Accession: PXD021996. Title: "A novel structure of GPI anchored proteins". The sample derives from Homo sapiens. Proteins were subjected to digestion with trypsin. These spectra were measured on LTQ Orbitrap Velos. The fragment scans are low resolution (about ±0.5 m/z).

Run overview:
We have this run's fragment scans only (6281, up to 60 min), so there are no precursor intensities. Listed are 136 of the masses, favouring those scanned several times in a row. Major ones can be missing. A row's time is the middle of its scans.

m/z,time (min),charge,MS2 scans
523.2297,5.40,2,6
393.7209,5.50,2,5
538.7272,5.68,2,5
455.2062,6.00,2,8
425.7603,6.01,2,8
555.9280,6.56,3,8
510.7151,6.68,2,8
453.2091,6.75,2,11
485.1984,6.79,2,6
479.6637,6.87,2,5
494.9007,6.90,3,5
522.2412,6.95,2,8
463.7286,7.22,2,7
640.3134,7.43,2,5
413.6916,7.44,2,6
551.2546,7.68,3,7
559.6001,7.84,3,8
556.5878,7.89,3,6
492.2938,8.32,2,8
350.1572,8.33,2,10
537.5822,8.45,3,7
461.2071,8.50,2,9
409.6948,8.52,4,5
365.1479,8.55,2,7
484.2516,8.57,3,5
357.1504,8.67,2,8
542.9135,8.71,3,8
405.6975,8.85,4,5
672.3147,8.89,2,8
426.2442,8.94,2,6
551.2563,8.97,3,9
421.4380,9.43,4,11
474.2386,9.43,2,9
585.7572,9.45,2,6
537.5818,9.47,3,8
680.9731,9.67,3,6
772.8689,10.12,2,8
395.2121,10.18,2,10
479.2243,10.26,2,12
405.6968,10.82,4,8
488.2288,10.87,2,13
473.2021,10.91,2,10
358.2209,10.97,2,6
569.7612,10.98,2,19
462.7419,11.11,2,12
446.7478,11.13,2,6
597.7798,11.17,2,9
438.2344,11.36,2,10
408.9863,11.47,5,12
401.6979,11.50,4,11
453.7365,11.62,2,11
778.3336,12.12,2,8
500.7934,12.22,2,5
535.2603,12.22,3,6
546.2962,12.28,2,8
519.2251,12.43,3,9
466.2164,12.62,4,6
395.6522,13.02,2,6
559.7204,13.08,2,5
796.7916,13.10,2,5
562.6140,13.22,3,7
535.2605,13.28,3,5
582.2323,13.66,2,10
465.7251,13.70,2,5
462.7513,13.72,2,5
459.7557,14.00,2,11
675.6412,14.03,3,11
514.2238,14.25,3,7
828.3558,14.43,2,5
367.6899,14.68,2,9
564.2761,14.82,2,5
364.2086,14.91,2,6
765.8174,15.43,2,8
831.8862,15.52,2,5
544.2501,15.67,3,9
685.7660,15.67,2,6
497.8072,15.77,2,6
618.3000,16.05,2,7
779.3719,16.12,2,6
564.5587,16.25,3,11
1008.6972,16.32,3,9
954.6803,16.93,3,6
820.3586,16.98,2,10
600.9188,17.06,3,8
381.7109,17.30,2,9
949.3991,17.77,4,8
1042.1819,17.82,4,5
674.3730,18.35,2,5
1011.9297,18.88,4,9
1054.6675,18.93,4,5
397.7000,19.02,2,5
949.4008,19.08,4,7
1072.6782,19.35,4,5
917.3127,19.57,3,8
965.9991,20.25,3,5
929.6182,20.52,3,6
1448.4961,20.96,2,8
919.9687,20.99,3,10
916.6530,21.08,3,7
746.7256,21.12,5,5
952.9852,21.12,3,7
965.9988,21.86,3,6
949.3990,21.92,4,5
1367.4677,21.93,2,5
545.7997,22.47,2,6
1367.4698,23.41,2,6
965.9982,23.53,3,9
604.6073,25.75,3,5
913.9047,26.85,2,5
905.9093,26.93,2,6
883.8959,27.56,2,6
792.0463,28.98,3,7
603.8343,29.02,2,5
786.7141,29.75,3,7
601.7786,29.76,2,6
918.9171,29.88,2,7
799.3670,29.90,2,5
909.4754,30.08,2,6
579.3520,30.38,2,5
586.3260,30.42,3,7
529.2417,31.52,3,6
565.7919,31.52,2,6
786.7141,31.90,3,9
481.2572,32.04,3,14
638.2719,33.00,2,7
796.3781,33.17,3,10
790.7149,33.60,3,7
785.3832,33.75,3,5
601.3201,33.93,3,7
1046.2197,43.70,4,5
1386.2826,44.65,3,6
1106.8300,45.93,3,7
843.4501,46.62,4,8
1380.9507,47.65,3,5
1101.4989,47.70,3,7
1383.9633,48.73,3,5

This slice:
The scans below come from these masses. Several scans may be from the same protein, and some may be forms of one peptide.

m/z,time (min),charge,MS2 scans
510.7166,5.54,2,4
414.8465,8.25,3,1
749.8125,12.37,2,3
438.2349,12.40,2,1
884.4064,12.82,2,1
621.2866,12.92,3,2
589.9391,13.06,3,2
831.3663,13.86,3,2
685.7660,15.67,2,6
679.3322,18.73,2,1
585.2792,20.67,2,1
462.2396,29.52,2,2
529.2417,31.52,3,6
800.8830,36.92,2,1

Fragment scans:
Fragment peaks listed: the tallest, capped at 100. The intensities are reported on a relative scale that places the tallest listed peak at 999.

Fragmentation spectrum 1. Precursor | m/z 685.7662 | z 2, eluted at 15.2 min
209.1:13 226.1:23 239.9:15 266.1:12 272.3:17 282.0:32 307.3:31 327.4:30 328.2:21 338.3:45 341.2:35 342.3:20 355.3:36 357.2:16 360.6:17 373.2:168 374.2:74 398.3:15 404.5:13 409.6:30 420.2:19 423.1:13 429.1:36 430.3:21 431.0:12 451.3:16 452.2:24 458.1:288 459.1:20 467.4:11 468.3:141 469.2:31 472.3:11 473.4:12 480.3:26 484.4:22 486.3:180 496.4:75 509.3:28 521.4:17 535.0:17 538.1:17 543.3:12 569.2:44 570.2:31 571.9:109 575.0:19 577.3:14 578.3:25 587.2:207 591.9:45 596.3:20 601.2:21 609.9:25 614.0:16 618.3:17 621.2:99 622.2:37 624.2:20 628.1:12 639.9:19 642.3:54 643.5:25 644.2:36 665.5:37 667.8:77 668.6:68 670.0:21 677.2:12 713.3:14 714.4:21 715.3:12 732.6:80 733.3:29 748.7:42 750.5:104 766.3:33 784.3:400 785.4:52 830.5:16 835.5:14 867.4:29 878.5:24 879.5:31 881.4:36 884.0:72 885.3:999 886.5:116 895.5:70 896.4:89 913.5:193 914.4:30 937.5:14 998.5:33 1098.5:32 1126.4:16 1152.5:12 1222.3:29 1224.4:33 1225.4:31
Peaks accounted for:
- y2 +C[Carbamidomethyl]K, 307.3
- y3 +C[Trioxidation], 458.1
- y4 +Y, 621.2
- y5 +Y, 784.3
- y6 +T, 885.3
- y7 +L, 998.5
- b3 +ENE, 373.2
- b4 +L, 486.3
- b5 +T, 587.2
- b6 +Y, 750.5
- b7 +Y, 913.5
- y6-H2O, 867.4
- b2-H2O, 226.1
- b3-H2O, 355.3
- b4-H2O, 468.3
- b5-H2O, 569.2
- b6-NH3, 733.3
- b7-NH3, 896.4
- y3 isotope, 459.1
- y4 isotope, 622.2
- y5 isotope, 785.4
- y6 isotope, 886.5
- b7 isotope, 914.4
Proposed peptides: {"ENELTYYC[Trioxidation]C[Carbamidomethyl]K": "90%"}
Protein: CD59 glycoprotein (CD59, P13987)

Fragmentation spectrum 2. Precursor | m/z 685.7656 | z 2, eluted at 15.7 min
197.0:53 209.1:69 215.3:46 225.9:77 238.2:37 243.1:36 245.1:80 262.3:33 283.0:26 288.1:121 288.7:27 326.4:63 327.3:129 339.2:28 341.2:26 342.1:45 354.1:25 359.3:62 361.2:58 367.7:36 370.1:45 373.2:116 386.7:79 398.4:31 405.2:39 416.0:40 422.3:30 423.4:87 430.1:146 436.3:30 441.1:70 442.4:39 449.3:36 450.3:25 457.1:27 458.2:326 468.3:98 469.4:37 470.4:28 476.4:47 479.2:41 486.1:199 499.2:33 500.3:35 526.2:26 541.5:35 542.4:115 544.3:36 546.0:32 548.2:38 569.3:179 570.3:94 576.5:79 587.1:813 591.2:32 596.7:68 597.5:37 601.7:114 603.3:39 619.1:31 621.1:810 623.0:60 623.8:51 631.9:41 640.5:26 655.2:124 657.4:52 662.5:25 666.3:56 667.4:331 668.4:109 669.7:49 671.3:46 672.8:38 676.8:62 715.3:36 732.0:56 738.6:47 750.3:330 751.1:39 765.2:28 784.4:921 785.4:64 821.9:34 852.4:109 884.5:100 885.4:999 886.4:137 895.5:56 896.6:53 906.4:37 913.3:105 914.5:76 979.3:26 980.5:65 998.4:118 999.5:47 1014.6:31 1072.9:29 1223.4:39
The same precursor as scan 1 and at about the same time. A modification may sit on another residue here, which would move the fragments between the two sites. Recurring here: scan 1's b5, b6, b7, y3, y4, y5, y6 and y7.
Peaks accounted for:
- y3 +C[Carbamidomethyl]C[Trioxidation]K, 458.2
- y4 +Y, 621.1
- y5 +Y, 784.4
- y6 +T, 885.4
- y7 +L, 998.4
- b3 +ENE, 373.2
- b4 +L, 486.1
- b5 +T, 587.1
- b6 +Y, 750.3
- b7 +Y, 913.3
- y3-NH3, 441.1
- y9-H2O, 1223.4
- b4-H2O, 468.3
- b5-H2O, 569.3
- b7-H2O, 895.5
- b4-H2O isotope, 469.4
- y5 isotope, 785.4
- y6 isotope, 886.4
- y7 isotope, 999.5
Proposed peptides: {"ENELTYYC[Carbamidomethyl]C[Trioxidation]K": "85%"}
Protein: CD59 glycoprotein (CD59, P13987)

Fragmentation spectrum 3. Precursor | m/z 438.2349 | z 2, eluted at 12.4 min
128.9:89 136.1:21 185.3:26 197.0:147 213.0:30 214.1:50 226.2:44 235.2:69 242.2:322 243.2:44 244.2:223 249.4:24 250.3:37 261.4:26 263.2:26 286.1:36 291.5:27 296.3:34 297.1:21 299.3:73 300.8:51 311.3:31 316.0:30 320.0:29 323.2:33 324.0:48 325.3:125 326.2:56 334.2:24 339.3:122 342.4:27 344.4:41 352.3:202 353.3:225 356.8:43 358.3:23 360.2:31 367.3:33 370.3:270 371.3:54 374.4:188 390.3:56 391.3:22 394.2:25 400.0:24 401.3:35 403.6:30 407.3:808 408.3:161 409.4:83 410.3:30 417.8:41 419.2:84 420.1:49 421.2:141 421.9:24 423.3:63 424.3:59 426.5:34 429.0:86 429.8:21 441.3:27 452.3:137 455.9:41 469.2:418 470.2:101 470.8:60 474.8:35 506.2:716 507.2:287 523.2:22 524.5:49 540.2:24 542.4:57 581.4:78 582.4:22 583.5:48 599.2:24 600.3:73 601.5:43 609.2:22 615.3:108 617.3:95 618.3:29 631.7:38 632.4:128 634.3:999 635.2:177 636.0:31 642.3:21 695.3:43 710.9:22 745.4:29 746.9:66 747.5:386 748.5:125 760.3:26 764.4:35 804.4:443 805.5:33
Peaks accounted for:
- y3 +MEK, 407.3
- y4 +V, 506.2
- y5 +Q, 634.3
- y6 +I, 747.5
- y6++, 374.4
- b2 +QI, 242.2
- b3 +Q, 370.3
- b4 +V, 469.2
- y5-NH3, 617.3
- b3-H2O, 352.3
- b3-NH3, 353.3
- b4-NH3, 452.3
- a2, 214.1
- a3, 342.4
- b3 isotope, 371.3
- y3 isotope, 408.3
- b4 isotope, 470.2
- y4 isotope, 507.2
- y5-NH3 isotope, 618.3
- y5 isotope, 635.2
- y6 isotope, 748.5
Proposed peptides: {"QIQVMEK": "95%"}
Protein: Rho family-interacting cell polarization regulator 2 (RIPOR2, Q9Y4F9)

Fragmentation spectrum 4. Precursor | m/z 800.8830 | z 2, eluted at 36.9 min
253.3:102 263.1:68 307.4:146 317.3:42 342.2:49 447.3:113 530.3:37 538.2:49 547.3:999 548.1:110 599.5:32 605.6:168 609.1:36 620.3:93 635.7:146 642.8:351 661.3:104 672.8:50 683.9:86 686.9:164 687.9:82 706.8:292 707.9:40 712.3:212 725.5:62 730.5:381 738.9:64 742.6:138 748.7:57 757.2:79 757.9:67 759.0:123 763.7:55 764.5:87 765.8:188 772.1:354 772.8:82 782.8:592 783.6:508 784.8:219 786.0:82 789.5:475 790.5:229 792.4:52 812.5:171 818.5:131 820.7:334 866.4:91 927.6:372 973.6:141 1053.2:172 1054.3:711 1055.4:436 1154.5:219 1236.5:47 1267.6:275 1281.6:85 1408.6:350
Peaks accounted for:
- y4, 547.3
- y6 +NQ, 789.5
- y8 +C[Trioxidation]I, 1053.2
- y9 +T, 1154.5
- y10 +L, 1267.6
- b3 +WFL, 447.3
- b6 +TC[Trioxidation]I, 812.5
- b8 +NQ, 1054.3
- b11-H2O, 1408.6
- y6 isotope, 790.5
- b8 isotope, 1055.4
Proposed peptides: {"WFLTC[Trioxidation]INQPQFR": "90%"}
Protein: Elongation factor 1-gamma (EEF1G, P26641)

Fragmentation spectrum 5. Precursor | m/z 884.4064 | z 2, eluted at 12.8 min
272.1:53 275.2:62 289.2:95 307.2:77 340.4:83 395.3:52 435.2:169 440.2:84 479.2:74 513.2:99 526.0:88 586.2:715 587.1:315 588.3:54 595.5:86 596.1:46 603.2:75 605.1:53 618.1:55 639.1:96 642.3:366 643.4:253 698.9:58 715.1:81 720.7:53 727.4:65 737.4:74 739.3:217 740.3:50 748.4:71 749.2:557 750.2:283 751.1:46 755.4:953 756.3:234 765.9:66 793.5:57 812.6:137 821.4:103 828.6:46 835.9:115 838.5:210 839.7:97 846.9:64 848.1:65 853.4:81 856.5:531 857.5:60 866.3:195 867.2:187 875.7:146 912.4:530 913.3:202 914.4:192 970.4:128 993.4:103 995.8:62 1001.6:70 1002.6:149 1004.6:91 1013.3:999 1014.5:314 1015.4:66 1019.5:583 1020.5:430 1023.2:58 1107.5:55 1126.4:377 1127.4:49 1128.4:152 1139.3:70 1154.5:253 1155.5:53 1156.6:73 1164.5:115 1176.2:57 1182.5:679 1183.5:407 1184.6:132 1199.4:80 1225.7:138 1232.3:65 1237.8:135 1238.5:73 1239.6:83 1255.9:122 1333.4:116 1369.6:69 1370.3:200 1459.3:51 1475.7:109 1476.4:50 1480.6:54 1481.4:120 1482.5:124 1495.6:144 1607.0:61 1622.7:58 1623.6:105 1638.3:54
Peaks accounted for:
- y2 +KK, 275.2
- y3 +C[Carbamidomethyl], 435.2
- y4 +C[Trioxidation], 586.2
- y5 +Y, 749.2
- y6 +Y, 912.4
- y7 +T, 1013.3
- y8 +L, 1126.4
- y10 +NE, 1369.6
- b4, 513.2
- b5 +E, 642.3
- b6 +L, 755.4
- b7 +T, 856.5
- b8 +Y, 1019.5
- b9 +Y, 1182.5
- b10 +C[Trioxidation], 1333.4
- y9-NH3, 1238.5
- y11-H2O, 1480.6
- b6-H2O, 737.4
- b7-H2O, 838.5
- b9-H2O, 1164.5
- a6, 727.4
- precursor-H2O++, 875.7
- y4 isotope, 587.1
- y5 isotope, 750.2
- b6 isotope, 756.3
- b7-H2O isotope, 839.7
- b7 isotope, 857.5
- y6 isotope, 913.3
- y7 isotope, 1014.5
- b8 isotope, 1020.5
- y8 isotope, 1127.4
- b9 isotope, 1183.5
Proposed peptides: {"LRENELTYYC[Trioxidation]C[Carbamidomethyl]KK": "90%"}
Protein: CD59 glycoprotein (CD59, P13987)

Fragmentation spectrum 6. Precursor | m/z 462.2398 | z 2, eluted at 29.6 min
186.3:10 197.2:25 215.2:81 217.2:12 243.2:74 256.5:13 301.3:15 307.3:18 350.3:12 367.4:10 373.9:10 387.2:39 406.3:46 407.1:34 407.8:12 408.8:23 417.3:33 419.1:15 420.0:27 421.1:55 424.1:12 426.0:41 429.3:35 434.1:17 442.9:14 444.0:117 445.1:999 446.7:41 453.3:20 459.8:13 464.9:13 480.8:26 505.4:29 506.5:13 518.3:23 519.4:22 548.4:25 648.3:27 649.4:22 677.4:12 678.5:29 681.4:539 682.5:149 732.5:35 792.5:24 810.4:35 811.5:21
Peaks accounted for:
- y4, 518.3
- y5 +Y, 681.4
- y6 +E, 810.4
- b2 +LE, 243.2
- b3 +Y, 406.3
- b5 +LE, 648.3
- y3-H2O, 387.2
- a2, 215.2
- precursor-H2O++, 453.3
- y5 isotope, 682.5
- y6 isotope, 811.5
Proposed peptides: {"LEYLEEK": "98%"}
Protein: Glutathione S-transferase class-mu 26 kDa isozyme (P08515, Schistosoma japonicum)

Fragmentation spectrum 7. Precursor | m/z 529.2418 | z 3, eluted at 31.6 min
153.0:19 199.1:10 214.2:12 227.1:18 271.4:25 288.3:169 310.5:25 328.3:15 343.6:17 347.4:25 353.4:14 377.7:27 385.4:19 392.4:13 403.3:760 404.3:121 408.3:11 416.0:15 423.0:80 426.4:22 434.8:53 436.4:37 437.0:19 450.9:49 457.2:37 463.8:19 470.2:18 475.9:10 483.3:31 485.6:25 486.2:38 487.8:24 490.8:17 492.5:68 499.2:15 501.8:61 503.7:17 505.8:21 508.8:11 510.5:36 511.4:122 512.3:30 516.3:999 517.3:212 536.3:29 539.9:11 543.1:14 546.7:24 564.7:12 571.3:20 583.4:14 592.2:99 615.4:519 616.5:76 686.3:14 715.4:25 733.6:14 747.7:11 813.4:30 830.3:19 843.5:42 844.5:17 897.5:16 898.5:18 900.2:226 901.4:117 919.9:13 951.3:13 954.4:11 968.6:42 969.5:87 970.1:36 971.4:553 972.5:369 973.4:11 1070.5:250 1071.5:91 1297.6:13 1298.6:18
Peaks accounted for:
- y9++, 536.3
- b9, 969.5
- a10, 1070.5
Proposed peptides: {"NVGM[Oxidation]PVAHM[Oxidation]ESPER": "85%"}
Protein: Ankyrin repeat domain-containing protein 26 (ANKRD26, Q9UPS8)

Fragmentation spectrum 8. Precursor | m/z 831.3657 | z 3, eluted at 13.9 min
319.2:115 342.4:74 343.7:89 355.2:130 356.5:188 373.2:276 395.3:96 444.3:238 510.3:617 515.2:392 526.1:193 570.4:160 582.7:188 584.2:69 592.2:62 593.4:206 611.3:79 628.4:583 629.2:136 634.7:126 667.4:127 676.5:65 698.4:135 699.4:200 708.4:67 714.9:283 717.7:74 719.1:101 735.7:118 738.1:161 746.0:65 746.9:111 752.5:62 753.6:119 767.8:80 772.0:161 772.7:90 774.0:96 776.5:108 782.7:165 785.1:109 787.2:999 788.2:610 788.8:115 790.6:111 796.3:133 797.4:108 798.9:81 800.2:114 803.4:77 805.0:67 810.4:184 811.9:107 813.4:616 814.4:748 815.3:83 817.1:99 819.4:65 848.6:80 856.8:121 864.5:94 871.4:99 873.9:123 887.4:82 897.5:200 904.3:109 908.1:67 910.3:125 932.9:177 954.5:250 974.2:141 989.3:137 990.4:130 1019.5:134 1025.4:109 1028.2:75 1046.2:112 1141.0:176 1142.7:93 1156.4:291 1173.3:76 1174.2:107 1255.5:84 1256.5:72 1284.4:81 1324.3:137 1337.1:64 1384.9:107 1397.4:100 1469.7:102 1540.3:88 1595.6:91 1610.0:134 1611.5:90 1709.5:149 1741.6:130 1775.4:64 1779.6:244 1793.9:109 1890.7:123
Peaks accounted for:
- y3 +EPK, 373.2
- y4 +A, 444.3
- y5 +A, 515.2
- y6 +L, 628.4
- y7 +A, 699.4
- y12++, 676.5
- y14++ +EM[Oxidation], 814.4
- b4, 342.4
- b6 +PA, 510.3
- b16++, 897.5
- b17++ +A, 932.9
- b18++ +L, 989.3
- b19++ +A, 1025.4
- y3-H2O, 355.2
- y6-NH3, 611.3
- y12-H2O++, 667.4
- a8, 708.4
- y6 isotope, 629.2
Proposed peptides: {"KAAAPAPEEEM[Oxidation]DEC[Trioxidation]EQALAAEPK": "80%"}
Protein: Elongation factor 1-gamma (EEF1G, P26641), if the peptide is right

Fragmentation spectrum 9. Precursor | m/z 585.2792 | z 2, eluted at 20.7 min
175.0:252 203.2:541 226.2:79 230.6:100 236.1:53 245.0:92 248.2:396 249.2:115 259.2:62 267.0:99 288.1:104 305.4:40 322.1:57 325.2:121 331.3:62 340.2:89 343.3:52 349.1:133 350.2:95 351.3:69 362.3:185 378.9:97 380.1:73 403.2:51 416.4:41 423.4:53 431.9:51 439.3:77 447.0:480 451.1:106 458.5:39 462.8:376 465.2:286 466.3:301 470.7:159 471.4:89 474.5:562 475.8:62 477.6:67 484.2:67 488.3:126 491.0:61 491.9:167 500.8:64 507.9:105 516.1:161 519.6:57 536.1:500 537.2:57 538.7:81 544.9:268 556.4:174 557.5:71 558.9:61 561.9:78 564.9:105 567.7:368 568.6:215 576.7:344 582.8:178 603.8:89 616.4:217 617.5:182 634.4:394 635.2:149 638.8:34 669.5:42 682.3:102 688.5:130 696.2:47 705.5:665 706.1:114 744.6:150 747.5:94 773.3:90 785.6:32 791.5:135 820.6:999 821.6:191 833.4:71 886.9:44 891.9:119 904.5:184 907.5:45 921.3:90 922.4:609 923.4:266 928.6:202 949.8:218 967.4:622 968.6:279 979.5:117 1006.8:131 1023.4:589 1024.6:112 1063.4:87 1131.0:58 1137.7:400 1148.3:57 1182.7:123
Peaks accounted for:
- y2 +TK, 248.2
- y4 +LI, 474.5
- y5 +C[Carbamidomethyl], 634.4
- y6 +A, 705.5
- y7 +D, 820.6
- y8 +F, 967.4
- y8++, 484.2
- b2 +SD, 203.2
- b3 +F, 350.2
- b4 +D, 465.2
- b5 +A, 536.1
- b6 +C[Carbamidomethyl], 696.2
- b8 +LI, 922.4
- b9 +T, 1023.4
- y3-H2O, 343.3
- y5-H2O, 616.4
- b8-H2O, 904.5
- a2, 175.0
- a3, 322.1
- precursor-H2O++, 576.7
- b5 isotope, 537.2
- y7 isotope, 821.6
- b8 isotope, 923.4
- y8 isotope, 968.6
- b9 isotope, 1024.6
Proposed peptides: {"SDFDAC[Carbamidomethyl]LITK": "99%"}
Protein: CD59 glycoprotein (CD59, P13987)

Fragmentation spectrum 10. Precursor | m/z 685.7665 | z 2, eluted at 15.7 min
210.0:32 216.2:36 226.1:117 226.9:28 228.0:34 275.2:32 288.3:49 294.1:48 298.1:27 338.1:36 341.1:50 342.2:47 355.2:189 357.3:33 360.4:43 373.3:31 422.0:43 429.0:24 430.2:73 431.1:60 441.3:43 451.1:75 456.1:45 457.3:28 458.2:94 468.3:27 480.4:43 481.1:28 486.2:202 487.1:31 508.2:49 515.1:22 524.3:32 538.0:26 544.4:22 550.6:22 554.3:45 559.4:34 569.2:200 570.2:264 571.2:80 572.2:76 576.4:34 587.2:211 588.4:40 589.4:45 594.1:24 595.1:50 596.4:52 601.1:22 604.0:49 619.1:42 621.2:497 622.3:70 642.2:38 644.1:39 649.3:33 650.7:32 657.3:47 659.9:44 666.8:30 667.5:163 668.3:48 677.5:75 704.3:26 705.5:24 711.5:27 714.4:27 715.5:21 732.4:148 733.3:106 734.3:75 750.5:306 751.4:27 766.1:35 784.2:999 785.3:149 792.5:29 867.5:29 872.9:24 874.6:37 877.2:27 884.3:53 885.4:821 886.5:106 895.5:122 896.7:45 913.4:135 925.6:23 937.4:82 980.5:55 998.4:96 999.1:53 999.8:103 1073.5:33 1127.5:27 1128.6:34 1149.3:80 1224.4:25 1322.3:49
The same precursor as scan 1 and at about the same time. A modification may sit on another residue here, which would move the fragments between the two sites. Shared peaks include that scan's b4, b5, b6, b7, y4, y5, y6 and y7.
Peaks accounted for:
- y2 +C[Trioxidation]K, 298.1
- y4 +YC[Carbamidomethyl], 621.2
- y5 +Y, 784.2
- y6 +T, 885.4
- y7 +L, 998.4
- y8 +E, 1127.5
- b3 +ENE, 373.3
- b4 +L, 486.2
- b5 +T, 587.2
- b6 +Y, 750.5
- b7 +Y, 913.4
- b8 +C[Carbamidomethyl], 1073.5
- b9 +C[Trioxidation], 1224.4
- y7-H2O, 980.5
- b2-H2O, 226.1
- b3-H2O, 355.2
- b4-H2O, 468.3
- b5-H2O, 569.2
- b5-NH3, 570.2
- b6-H2O, 732.4
- b7-H2O, 895.5
- y3 or a4, 458.2
- b4 isotope, 487.1
- b5-NH3 isotope, 571.2
- b5 isotope, 588.4
- y4 isotope, 622.3
- b6 isotope, 751.4
- y5 isotope, 785.3
- y6 isotope, 886.5
- b7-H2O isotope, 896.7
Proposed peptides: {"ENELTYYC[Carbamidomethyl]C[Trioxidation]K": "90%"}
Protein: CD59 glycoprotein (CD59, P13987)

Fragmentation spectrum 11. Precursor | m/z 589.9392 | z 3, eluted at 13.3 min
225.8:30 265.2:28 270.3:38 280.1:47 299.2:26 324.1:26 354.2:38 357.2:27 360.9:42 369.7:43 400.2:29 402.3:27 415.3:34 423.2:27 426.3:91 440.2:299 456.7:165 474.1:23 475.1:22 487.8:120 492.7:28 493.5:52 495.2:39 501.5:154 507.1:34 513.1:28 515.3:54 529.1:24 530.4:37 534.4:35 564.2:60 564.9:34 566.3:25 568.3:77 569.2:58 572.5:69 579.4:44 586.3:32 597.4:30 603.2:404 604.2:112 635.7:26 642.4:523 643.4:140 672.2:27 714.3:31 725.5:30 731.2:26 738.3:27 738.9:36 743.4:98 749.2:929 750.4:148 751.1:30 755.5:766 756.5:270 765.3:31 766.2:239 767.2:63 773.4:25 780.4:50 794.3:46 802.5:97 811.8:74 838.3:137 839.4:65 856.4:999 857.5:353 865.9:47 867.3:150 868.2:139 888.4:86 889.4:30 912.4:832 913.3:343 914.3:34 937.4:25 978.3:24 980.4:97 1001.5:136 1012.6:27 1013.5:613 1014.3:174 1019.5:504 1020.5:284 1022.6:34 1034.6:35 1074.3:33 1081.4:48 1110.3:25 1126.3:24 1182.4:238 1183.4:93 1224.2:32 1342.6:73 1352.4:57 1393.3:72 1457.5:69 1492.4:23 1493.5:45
Same neutral mass as scan 5, in a different charge state. A modification may sit on another residue here, which would move the fragments between the two sites. Recurring here: that scan's b6, b7, b8, b9, y4, y5, y6 and y7.
Peaks accounted for:
- y3 +C[Trioxidation]KK, 426.3
- y4 +C[Carbamidomethyl], 586.3
- y5 +Y, 749.2
- y6 +Y, 912.4
- y6++, 456.7
- y7 +T, 1013.5
- b2 +LR, 270.3
- b4 +EN, 513.1
- b5 +E, 642.4
- b6 +L, 755.5
- b7 +T, 856.4
- b8 +Y, 1019.5
- b9 +Y, 1182.4
- b10 +C[Carbamidomethyl], 1342.6
- b11 +C[Trioxidation], 1493.5
- b7-H2O, 838.3
- b8-H2O, 1001.5
- b8-H2O++, 501.5
- b12-H2O++, 802.5
- b5 isotope, 643.4
- y5 isotope, 750.4
- b6 isotope, 756.5
- b7-H2O isotope, 839.4
- b7 isotope, 857.5
- y6 isotope, 913.3
- y7 isotope, 1014.3
- b8 isotope, 1020.5
- b9 isotope, 1183.4
Proposed peptides: {"LRENELTYYC[Carbamidomethyl]C[Trioxidation]KK": "85%"}
Protein: CD59 glycoprotein (CD59, P13987)

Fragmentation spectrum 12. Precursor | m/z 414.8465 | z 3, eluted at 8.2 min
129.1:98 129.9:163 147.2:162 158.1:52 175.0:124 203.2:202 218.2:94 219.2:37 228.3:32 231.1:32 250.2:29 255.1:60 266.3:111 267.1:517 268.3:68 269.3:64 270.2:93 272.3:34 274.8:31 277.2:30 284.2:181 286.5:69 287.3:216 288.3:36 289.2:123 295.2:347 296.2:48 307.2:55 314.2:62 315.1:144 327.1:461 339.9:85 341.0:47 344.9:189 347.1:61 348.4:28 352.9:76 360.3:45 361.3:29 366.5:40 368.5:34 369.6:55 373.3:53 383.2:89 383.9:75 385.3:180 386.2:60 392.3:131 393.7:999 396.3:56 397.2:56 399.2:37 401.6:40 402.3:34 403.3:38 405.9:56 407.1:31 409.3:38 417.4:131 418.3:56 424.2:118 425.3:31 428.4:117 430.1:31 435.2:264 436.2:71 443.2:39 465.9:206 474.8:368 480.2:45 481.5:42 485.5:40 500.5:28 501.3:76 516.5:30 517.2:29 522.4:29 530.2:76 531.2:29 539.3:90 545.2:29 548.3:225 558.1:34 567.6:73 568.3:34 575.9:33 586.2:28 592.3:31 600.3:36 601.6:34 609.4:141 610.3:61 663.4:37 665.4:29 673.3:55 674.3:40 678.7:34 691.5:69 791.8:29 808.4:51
Peaks accounted for:
- y1 +K, 147.2
- y2 +H, 284.2
- y3 +C[Trioxidation], 435.2
- y3++, 218.2
- y7++, 474.8
- b2 +M[Oxidation]F, 295.2
- b3 +E, 424.2
- b4++ +D, 270.2
- b6 +RL, 808.4
- y1-H2O, 129.1
- y2-H2O, 266.3
- y7-H2O++, 465.9
- b2-H2O, 277.2
- a2, 267.1
- b4 or y8-H2O++, 539.3
- y4 or y8++, 548.3
- b3 isotope, 425.3
- y3 isotope, 436.2
Proposed peptides: {"M[Oxidation]FEDRLC[Trioxidation]HK": "90%"}
Protein: Glutathione S-transferase class-mu 26 kDa isozyme (P08515, Schistosoma japonicum)

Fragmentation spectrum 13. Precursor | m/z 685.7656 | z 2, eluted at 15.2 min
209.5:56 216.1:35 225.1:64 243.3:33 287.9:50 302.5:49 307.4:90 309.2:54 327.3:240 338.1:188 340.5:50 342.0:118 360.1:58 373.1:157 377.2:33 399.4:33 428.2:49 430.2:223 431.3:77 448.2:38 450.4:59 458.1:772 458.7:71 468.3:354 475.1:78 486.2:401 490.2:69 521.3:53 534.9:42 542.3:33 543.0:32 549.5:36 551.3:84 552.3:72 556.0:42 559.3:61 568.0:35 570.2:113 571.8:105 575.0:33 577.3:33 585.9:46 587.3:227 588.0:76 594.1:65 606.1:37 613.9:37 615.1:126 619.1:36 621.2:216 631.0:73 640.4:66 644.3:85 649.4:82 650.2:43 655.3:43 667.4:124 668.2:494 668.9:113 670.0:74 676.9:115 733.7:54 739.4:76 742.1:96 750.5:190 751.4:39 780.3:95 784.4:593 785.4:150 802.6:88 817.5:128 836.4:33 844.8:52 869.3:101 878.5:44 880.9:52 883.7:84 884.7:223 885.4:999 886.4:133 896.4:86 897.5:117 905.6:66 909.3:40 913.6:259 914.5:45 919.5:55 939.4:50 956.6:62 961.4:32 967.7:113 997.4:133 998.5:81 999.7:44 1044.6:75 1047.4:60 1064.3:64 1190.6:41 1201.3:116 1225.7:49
The same precursor as scan 2 and at about the same time. A modification may sit on another residue here, which would move the fragments between the two sites. The peaks in common include that scan's b4, b5, b6, b7, y3, y4, y5 and y6.
Peaks accounted for:
- y2 +C[Carbamidomethyl]K, 307.4
- y3 +C[Trioxidation], 458.1
- y4 +Y, 621.2
- y5 +Y, 784.4
- y6 +T, 885.4
- b3 +ENE, 373.1
- b4 +L, 486.2
- b5 +T, 587.3
- b6 +Y, 750.5
- b7 +Y, 913.6
- b8 +C[Trioxidation], 1064.3
- b4-H2O, 468.3
- b5-NH3, 570.2
- b7-NH3, 896.4
- b8-NH3, 1047.4
- a2, 216.1
- precursor-H2O++, 676.9
- b6 isotope, 751.4
- y5 isotope, 785.4
- y6 isotope, 886.4
- b7 isotope, 914.5
Proposed peptides: {"ENELTYYC[Trioxidation]C[Carbamidomethyl]K": "90%"}
Protein: CD59 glycoprotein (CD59, P13987)

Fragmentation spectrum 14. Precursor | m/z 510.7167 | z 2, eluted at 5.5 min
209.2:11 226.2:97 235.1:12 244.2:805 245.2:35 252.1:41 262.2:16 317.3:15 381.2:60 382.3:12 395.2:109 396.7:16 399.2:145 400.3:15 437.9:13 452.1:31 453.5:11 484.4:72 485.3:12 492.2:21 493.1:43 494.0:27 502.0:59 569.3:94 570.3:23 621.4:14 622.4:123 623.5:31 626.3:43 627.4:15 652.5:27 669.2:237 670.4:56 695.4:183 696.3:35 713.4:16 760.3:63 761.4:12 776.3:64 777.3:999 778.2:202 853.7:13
Peaks accounted for:
- y2 +PK, 244.2
- y3 +C[Trioxidation], 395.2
- y4 +G, 452.1
- y6 +LG, 622.4
- b2 +HN, 252.1
- b3 +M[Oxidation], 399.2
- b5 +LG, 569.3
- b6 +G, 626.3
- b7 +C[Trioxidation], 777.3
- y2-H2O, 226.2
- y5-NH3, 492.2
- b2-NH3, 235.1
- b3-H2O, 381.2
- b7-NH3, 760.3
- b3 isotope, 400.3
- b5 isotope, 570.3
- y6 isotope, 623.5
- b6 isotope, 627.4
- b7-NH3 isotope, 761.4
- b7 isotope, 778.2
Proposed peptides: {"HNM[Oxidation]LGGC[Trioxidation]PK": "90%"}
Protein: Glutathione S-transferase class-mu 26 kDa isozyme (P08515, Schistosoma japonicum)

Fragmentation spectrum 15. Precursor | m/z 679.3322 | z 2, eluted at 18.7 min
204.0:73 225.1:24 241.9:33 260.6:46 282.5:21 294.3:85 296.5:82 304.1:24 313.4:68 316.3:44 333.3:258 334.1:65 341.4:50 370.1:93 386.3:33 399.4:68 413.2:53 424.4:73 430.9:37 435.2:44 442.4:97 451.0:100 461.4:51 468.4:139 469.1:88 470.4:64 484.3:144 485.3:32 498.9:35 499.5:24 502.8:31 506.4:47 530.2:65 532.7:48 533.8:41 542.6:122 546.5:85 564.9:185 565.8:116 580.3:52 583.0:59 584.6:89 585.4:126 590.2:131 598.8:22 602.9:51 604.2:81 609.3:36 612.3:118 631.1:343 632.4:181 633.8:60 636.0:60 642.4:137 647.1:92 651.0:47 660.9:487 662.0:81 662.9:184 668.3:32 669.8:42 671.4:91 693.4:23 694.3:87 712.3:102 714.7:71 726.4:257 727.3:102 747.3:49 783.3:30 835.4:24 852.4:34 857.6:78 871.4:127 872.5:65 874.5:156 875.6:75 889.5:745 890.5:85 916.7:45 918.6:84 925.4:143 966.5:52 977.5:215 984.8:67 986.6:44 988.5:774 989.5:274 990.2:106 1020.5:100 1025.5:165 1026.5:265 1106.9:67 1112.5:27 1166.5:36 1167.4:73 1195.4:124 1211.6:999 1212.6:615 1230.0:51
Peaks accounted for:
- y2 +WK, 333.3
- y3 +C[Trioxidation], 484.3
- y4 +K, 612.3
- y5 +N, 726.4
- y6 +Y, 889.5
- y7 +V, 988.5
- b4, 370.1
- b6 +VY, 632.4
- b8 +NK, 874.5
- b9 +C[Trioxidation], 1025.5
- b10 +W, 1211.6
- y2-NH3, 316.3
- y6-H2O, 871.4
- y3 isotope, 485.3
- y5 isotope, 727.3
- y6-H2O isotope, 872.5
- b8 isotope, 875.6
- y6 isotope, 890.5
- y7 isotope, 989.5
- b10 isotope, 1212.6
Proposed peptides: {"AGLQVYNKC[Trioxidation]WK": "90%"}
Protein: CD59 glycoprotein (CD59, P13987)

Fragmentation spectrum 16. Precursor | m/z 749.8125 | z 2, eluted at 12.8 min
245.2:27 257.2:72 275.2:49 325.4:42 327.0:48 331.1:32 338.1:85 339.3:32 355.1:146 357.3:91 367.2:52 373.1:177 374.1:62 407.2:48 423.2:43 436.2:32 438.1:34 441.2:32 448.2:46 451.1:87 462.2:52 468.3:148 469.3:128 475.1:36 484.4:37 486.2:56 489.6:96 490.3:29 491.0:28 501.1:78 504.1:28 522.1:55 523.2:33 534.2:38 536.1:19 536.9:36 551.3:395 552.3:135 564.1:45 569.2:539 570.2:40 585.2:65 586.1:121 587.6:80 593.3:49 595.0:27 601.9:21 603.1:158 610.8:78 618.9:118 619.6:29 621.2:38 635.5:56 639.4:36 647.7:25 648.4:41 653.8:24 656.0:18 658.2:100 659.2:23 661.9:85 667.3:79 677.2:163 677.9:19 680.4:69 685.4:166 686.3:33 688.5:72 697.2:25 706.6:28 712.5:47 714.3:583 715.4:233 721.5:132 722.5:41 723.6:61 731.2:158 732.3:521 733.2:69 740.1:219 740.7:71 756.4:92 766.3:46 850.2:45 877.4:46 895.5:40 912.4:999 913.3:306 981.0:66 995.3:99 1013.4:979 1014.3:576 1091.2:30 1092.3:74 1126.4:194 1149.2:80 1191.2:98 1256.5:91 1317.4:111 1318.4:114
Compared with scan 10, the neutral mass is about 128.09 Da heavier. Recurring here: scan 10's b3 and b4. Moved by the same mass: scan 10's y5 to 912.4 (y6 here), y6 to 1013.4 (y7 here), y7 to 1126.4 (y8 here).
Peaks accounted for:
- y2 +KK, 275.2
- y4 +C[Trioxidation]C[Carbamidomethyl], 586.1
- y6 +YY, 912.4
- y7 +T, 1013.4
- y8 +L, 1126.4
- y10++ +NE, 685.4
- b3 +ENE, 373.1
- b4 +L, 486.2
- y2-H2O, 257.2
- y5-H2O, 731.2
- y7-H2O, 995.3
- b3-H2O, 355.1
- b4-H2O, 468.3
- b6-H2O, 732.3
- b5-H2O or y4-NH3, 569.2
- b3 isotope, 374.1
- y7 isotope, 1014.3
Proposed peptides: {"ENELTYYC[Trioxidation]C[Carbamidomethyl]KK": "90%"}
Protein: CD59 glycoprotein (CD59, P13987)

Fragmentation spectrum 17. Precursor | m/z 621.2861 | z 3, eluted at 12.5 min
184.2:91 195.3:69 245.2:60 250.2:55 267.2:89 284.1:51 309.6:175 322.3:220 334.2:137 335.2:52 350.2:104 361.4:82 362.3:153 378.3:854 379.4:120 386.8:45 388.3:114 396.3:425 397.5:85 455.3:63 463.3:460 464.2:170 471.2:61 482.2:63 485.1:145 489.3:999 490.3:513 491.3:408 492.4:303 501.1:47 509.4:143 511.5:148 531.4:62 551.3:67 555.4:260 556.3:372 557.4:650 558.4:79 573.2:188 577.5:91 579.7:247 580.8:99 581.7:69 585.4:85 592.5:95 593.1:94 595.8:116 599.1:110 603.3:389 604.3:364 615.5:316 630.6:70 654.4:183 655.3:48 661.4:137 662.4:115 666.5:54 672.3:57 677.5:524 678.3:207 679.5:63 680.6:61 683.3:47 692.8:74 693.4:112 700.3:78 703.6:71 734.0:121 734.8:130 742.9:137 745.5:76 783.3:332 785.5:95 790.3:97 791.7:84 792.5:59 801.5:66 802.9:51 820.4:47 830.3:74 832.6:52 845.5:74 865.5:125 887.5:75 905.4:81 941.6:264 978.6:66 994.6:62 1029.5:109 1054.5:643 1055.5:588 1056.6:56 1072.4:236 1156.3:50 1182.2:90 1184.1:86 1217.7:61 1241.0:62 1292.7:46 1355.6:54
Peaks accounted for:
- y5, 593.1
- y9++, 489.3
- y12 +YSQ, 1355.6
- b8, 941.6
- b8++, 471.2
- b13++, 734.0
- y7-H2O, 801.5
- y13-H2O++, 734.8
Proposed peptides: {"RMSMYSQGTPETPTFK as its M+1 isotope": "50%", "RMSMYSQ[Deamidated]GTPETPTFK": "30%"}
Protein: Rho family-interacting cell polarization regulator 2 (RIPOR2, Q9Y4F9), if the peptide is right

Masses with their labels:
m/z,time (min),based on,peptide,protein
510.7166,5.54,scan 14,HNM[Oxidation]LGGC[Trioxidation]PK,Glutathione S-transferase class-mu 26 kDa isozyme (P08515)
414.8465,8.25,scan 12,M[Oxidation]FEDRLC[Trioxidation]HK,Glutathione S-transferase class-mu 26 kDa isozyme (P08515)
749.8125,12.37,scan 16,ENELTYYC[Trioxidation]C[Carbamidomethyl]KK,CD59
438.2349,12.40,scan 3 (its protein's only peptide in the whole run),QIQVMEK,RIPOR2 (rests on one peptide)
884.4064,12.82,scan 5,LRENELTYYC[Trioxidation]C[Carbamidomethyl]KK,CD59
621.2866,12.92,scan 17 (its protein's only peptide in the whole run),RMSMYSQGTPETPTFK as its M+1 isotope (only a guess),"RIPOR2, if the peptide is right (rests on one peptide)"
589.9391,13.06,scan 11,LRENELTYYC[Carbamidomethyl]C[Trioxidation]KK,CD59
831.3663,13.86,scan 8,KAAAPAPEEEM[Oxidation]DEC[Trioxidation]EQALAAEPK (uncertain),"EEF1G, if the peptide is right"
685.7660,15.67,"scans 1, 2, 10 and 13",ENELTYYC[Trioxidation]C[Carbamidomethyl]K,CD59
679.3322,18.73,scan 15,AGLQVYNKC[Trioxidation]WK,CD59
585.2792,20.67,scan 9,SDFDAC[Carbamidomethyl]LITK,CD59
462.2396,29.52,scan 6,LEYLEEK,Glutathione S-transferase class-mu 26 kDa isozyme (P08515)
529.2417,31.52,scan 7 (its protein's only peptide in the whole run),NVGM[Oxidation]PVAHM[Oxidation]ESPER,ANKRD26 (rests on one peptide)
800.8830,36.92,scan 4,WFLTC[Trioxidation]INQPQFR,EEF1G

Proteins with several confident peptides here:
- Scans 1, 2, 5, 9, 10, 11, 13, 15 and 16: 5 peptides of CD59 glycoprotein (CD59, P13987). These scans cover residues 46-66 and 79-91 of its 128 residues.
- Scans 6, 12 and 14: 3 peptides of Glutathione S-transferase class-mu 26 kDa isozyme (P08515, Schistosoma japonicum). These scans cover residues 21-27, 79-87 and 132-140 of its 218 residues.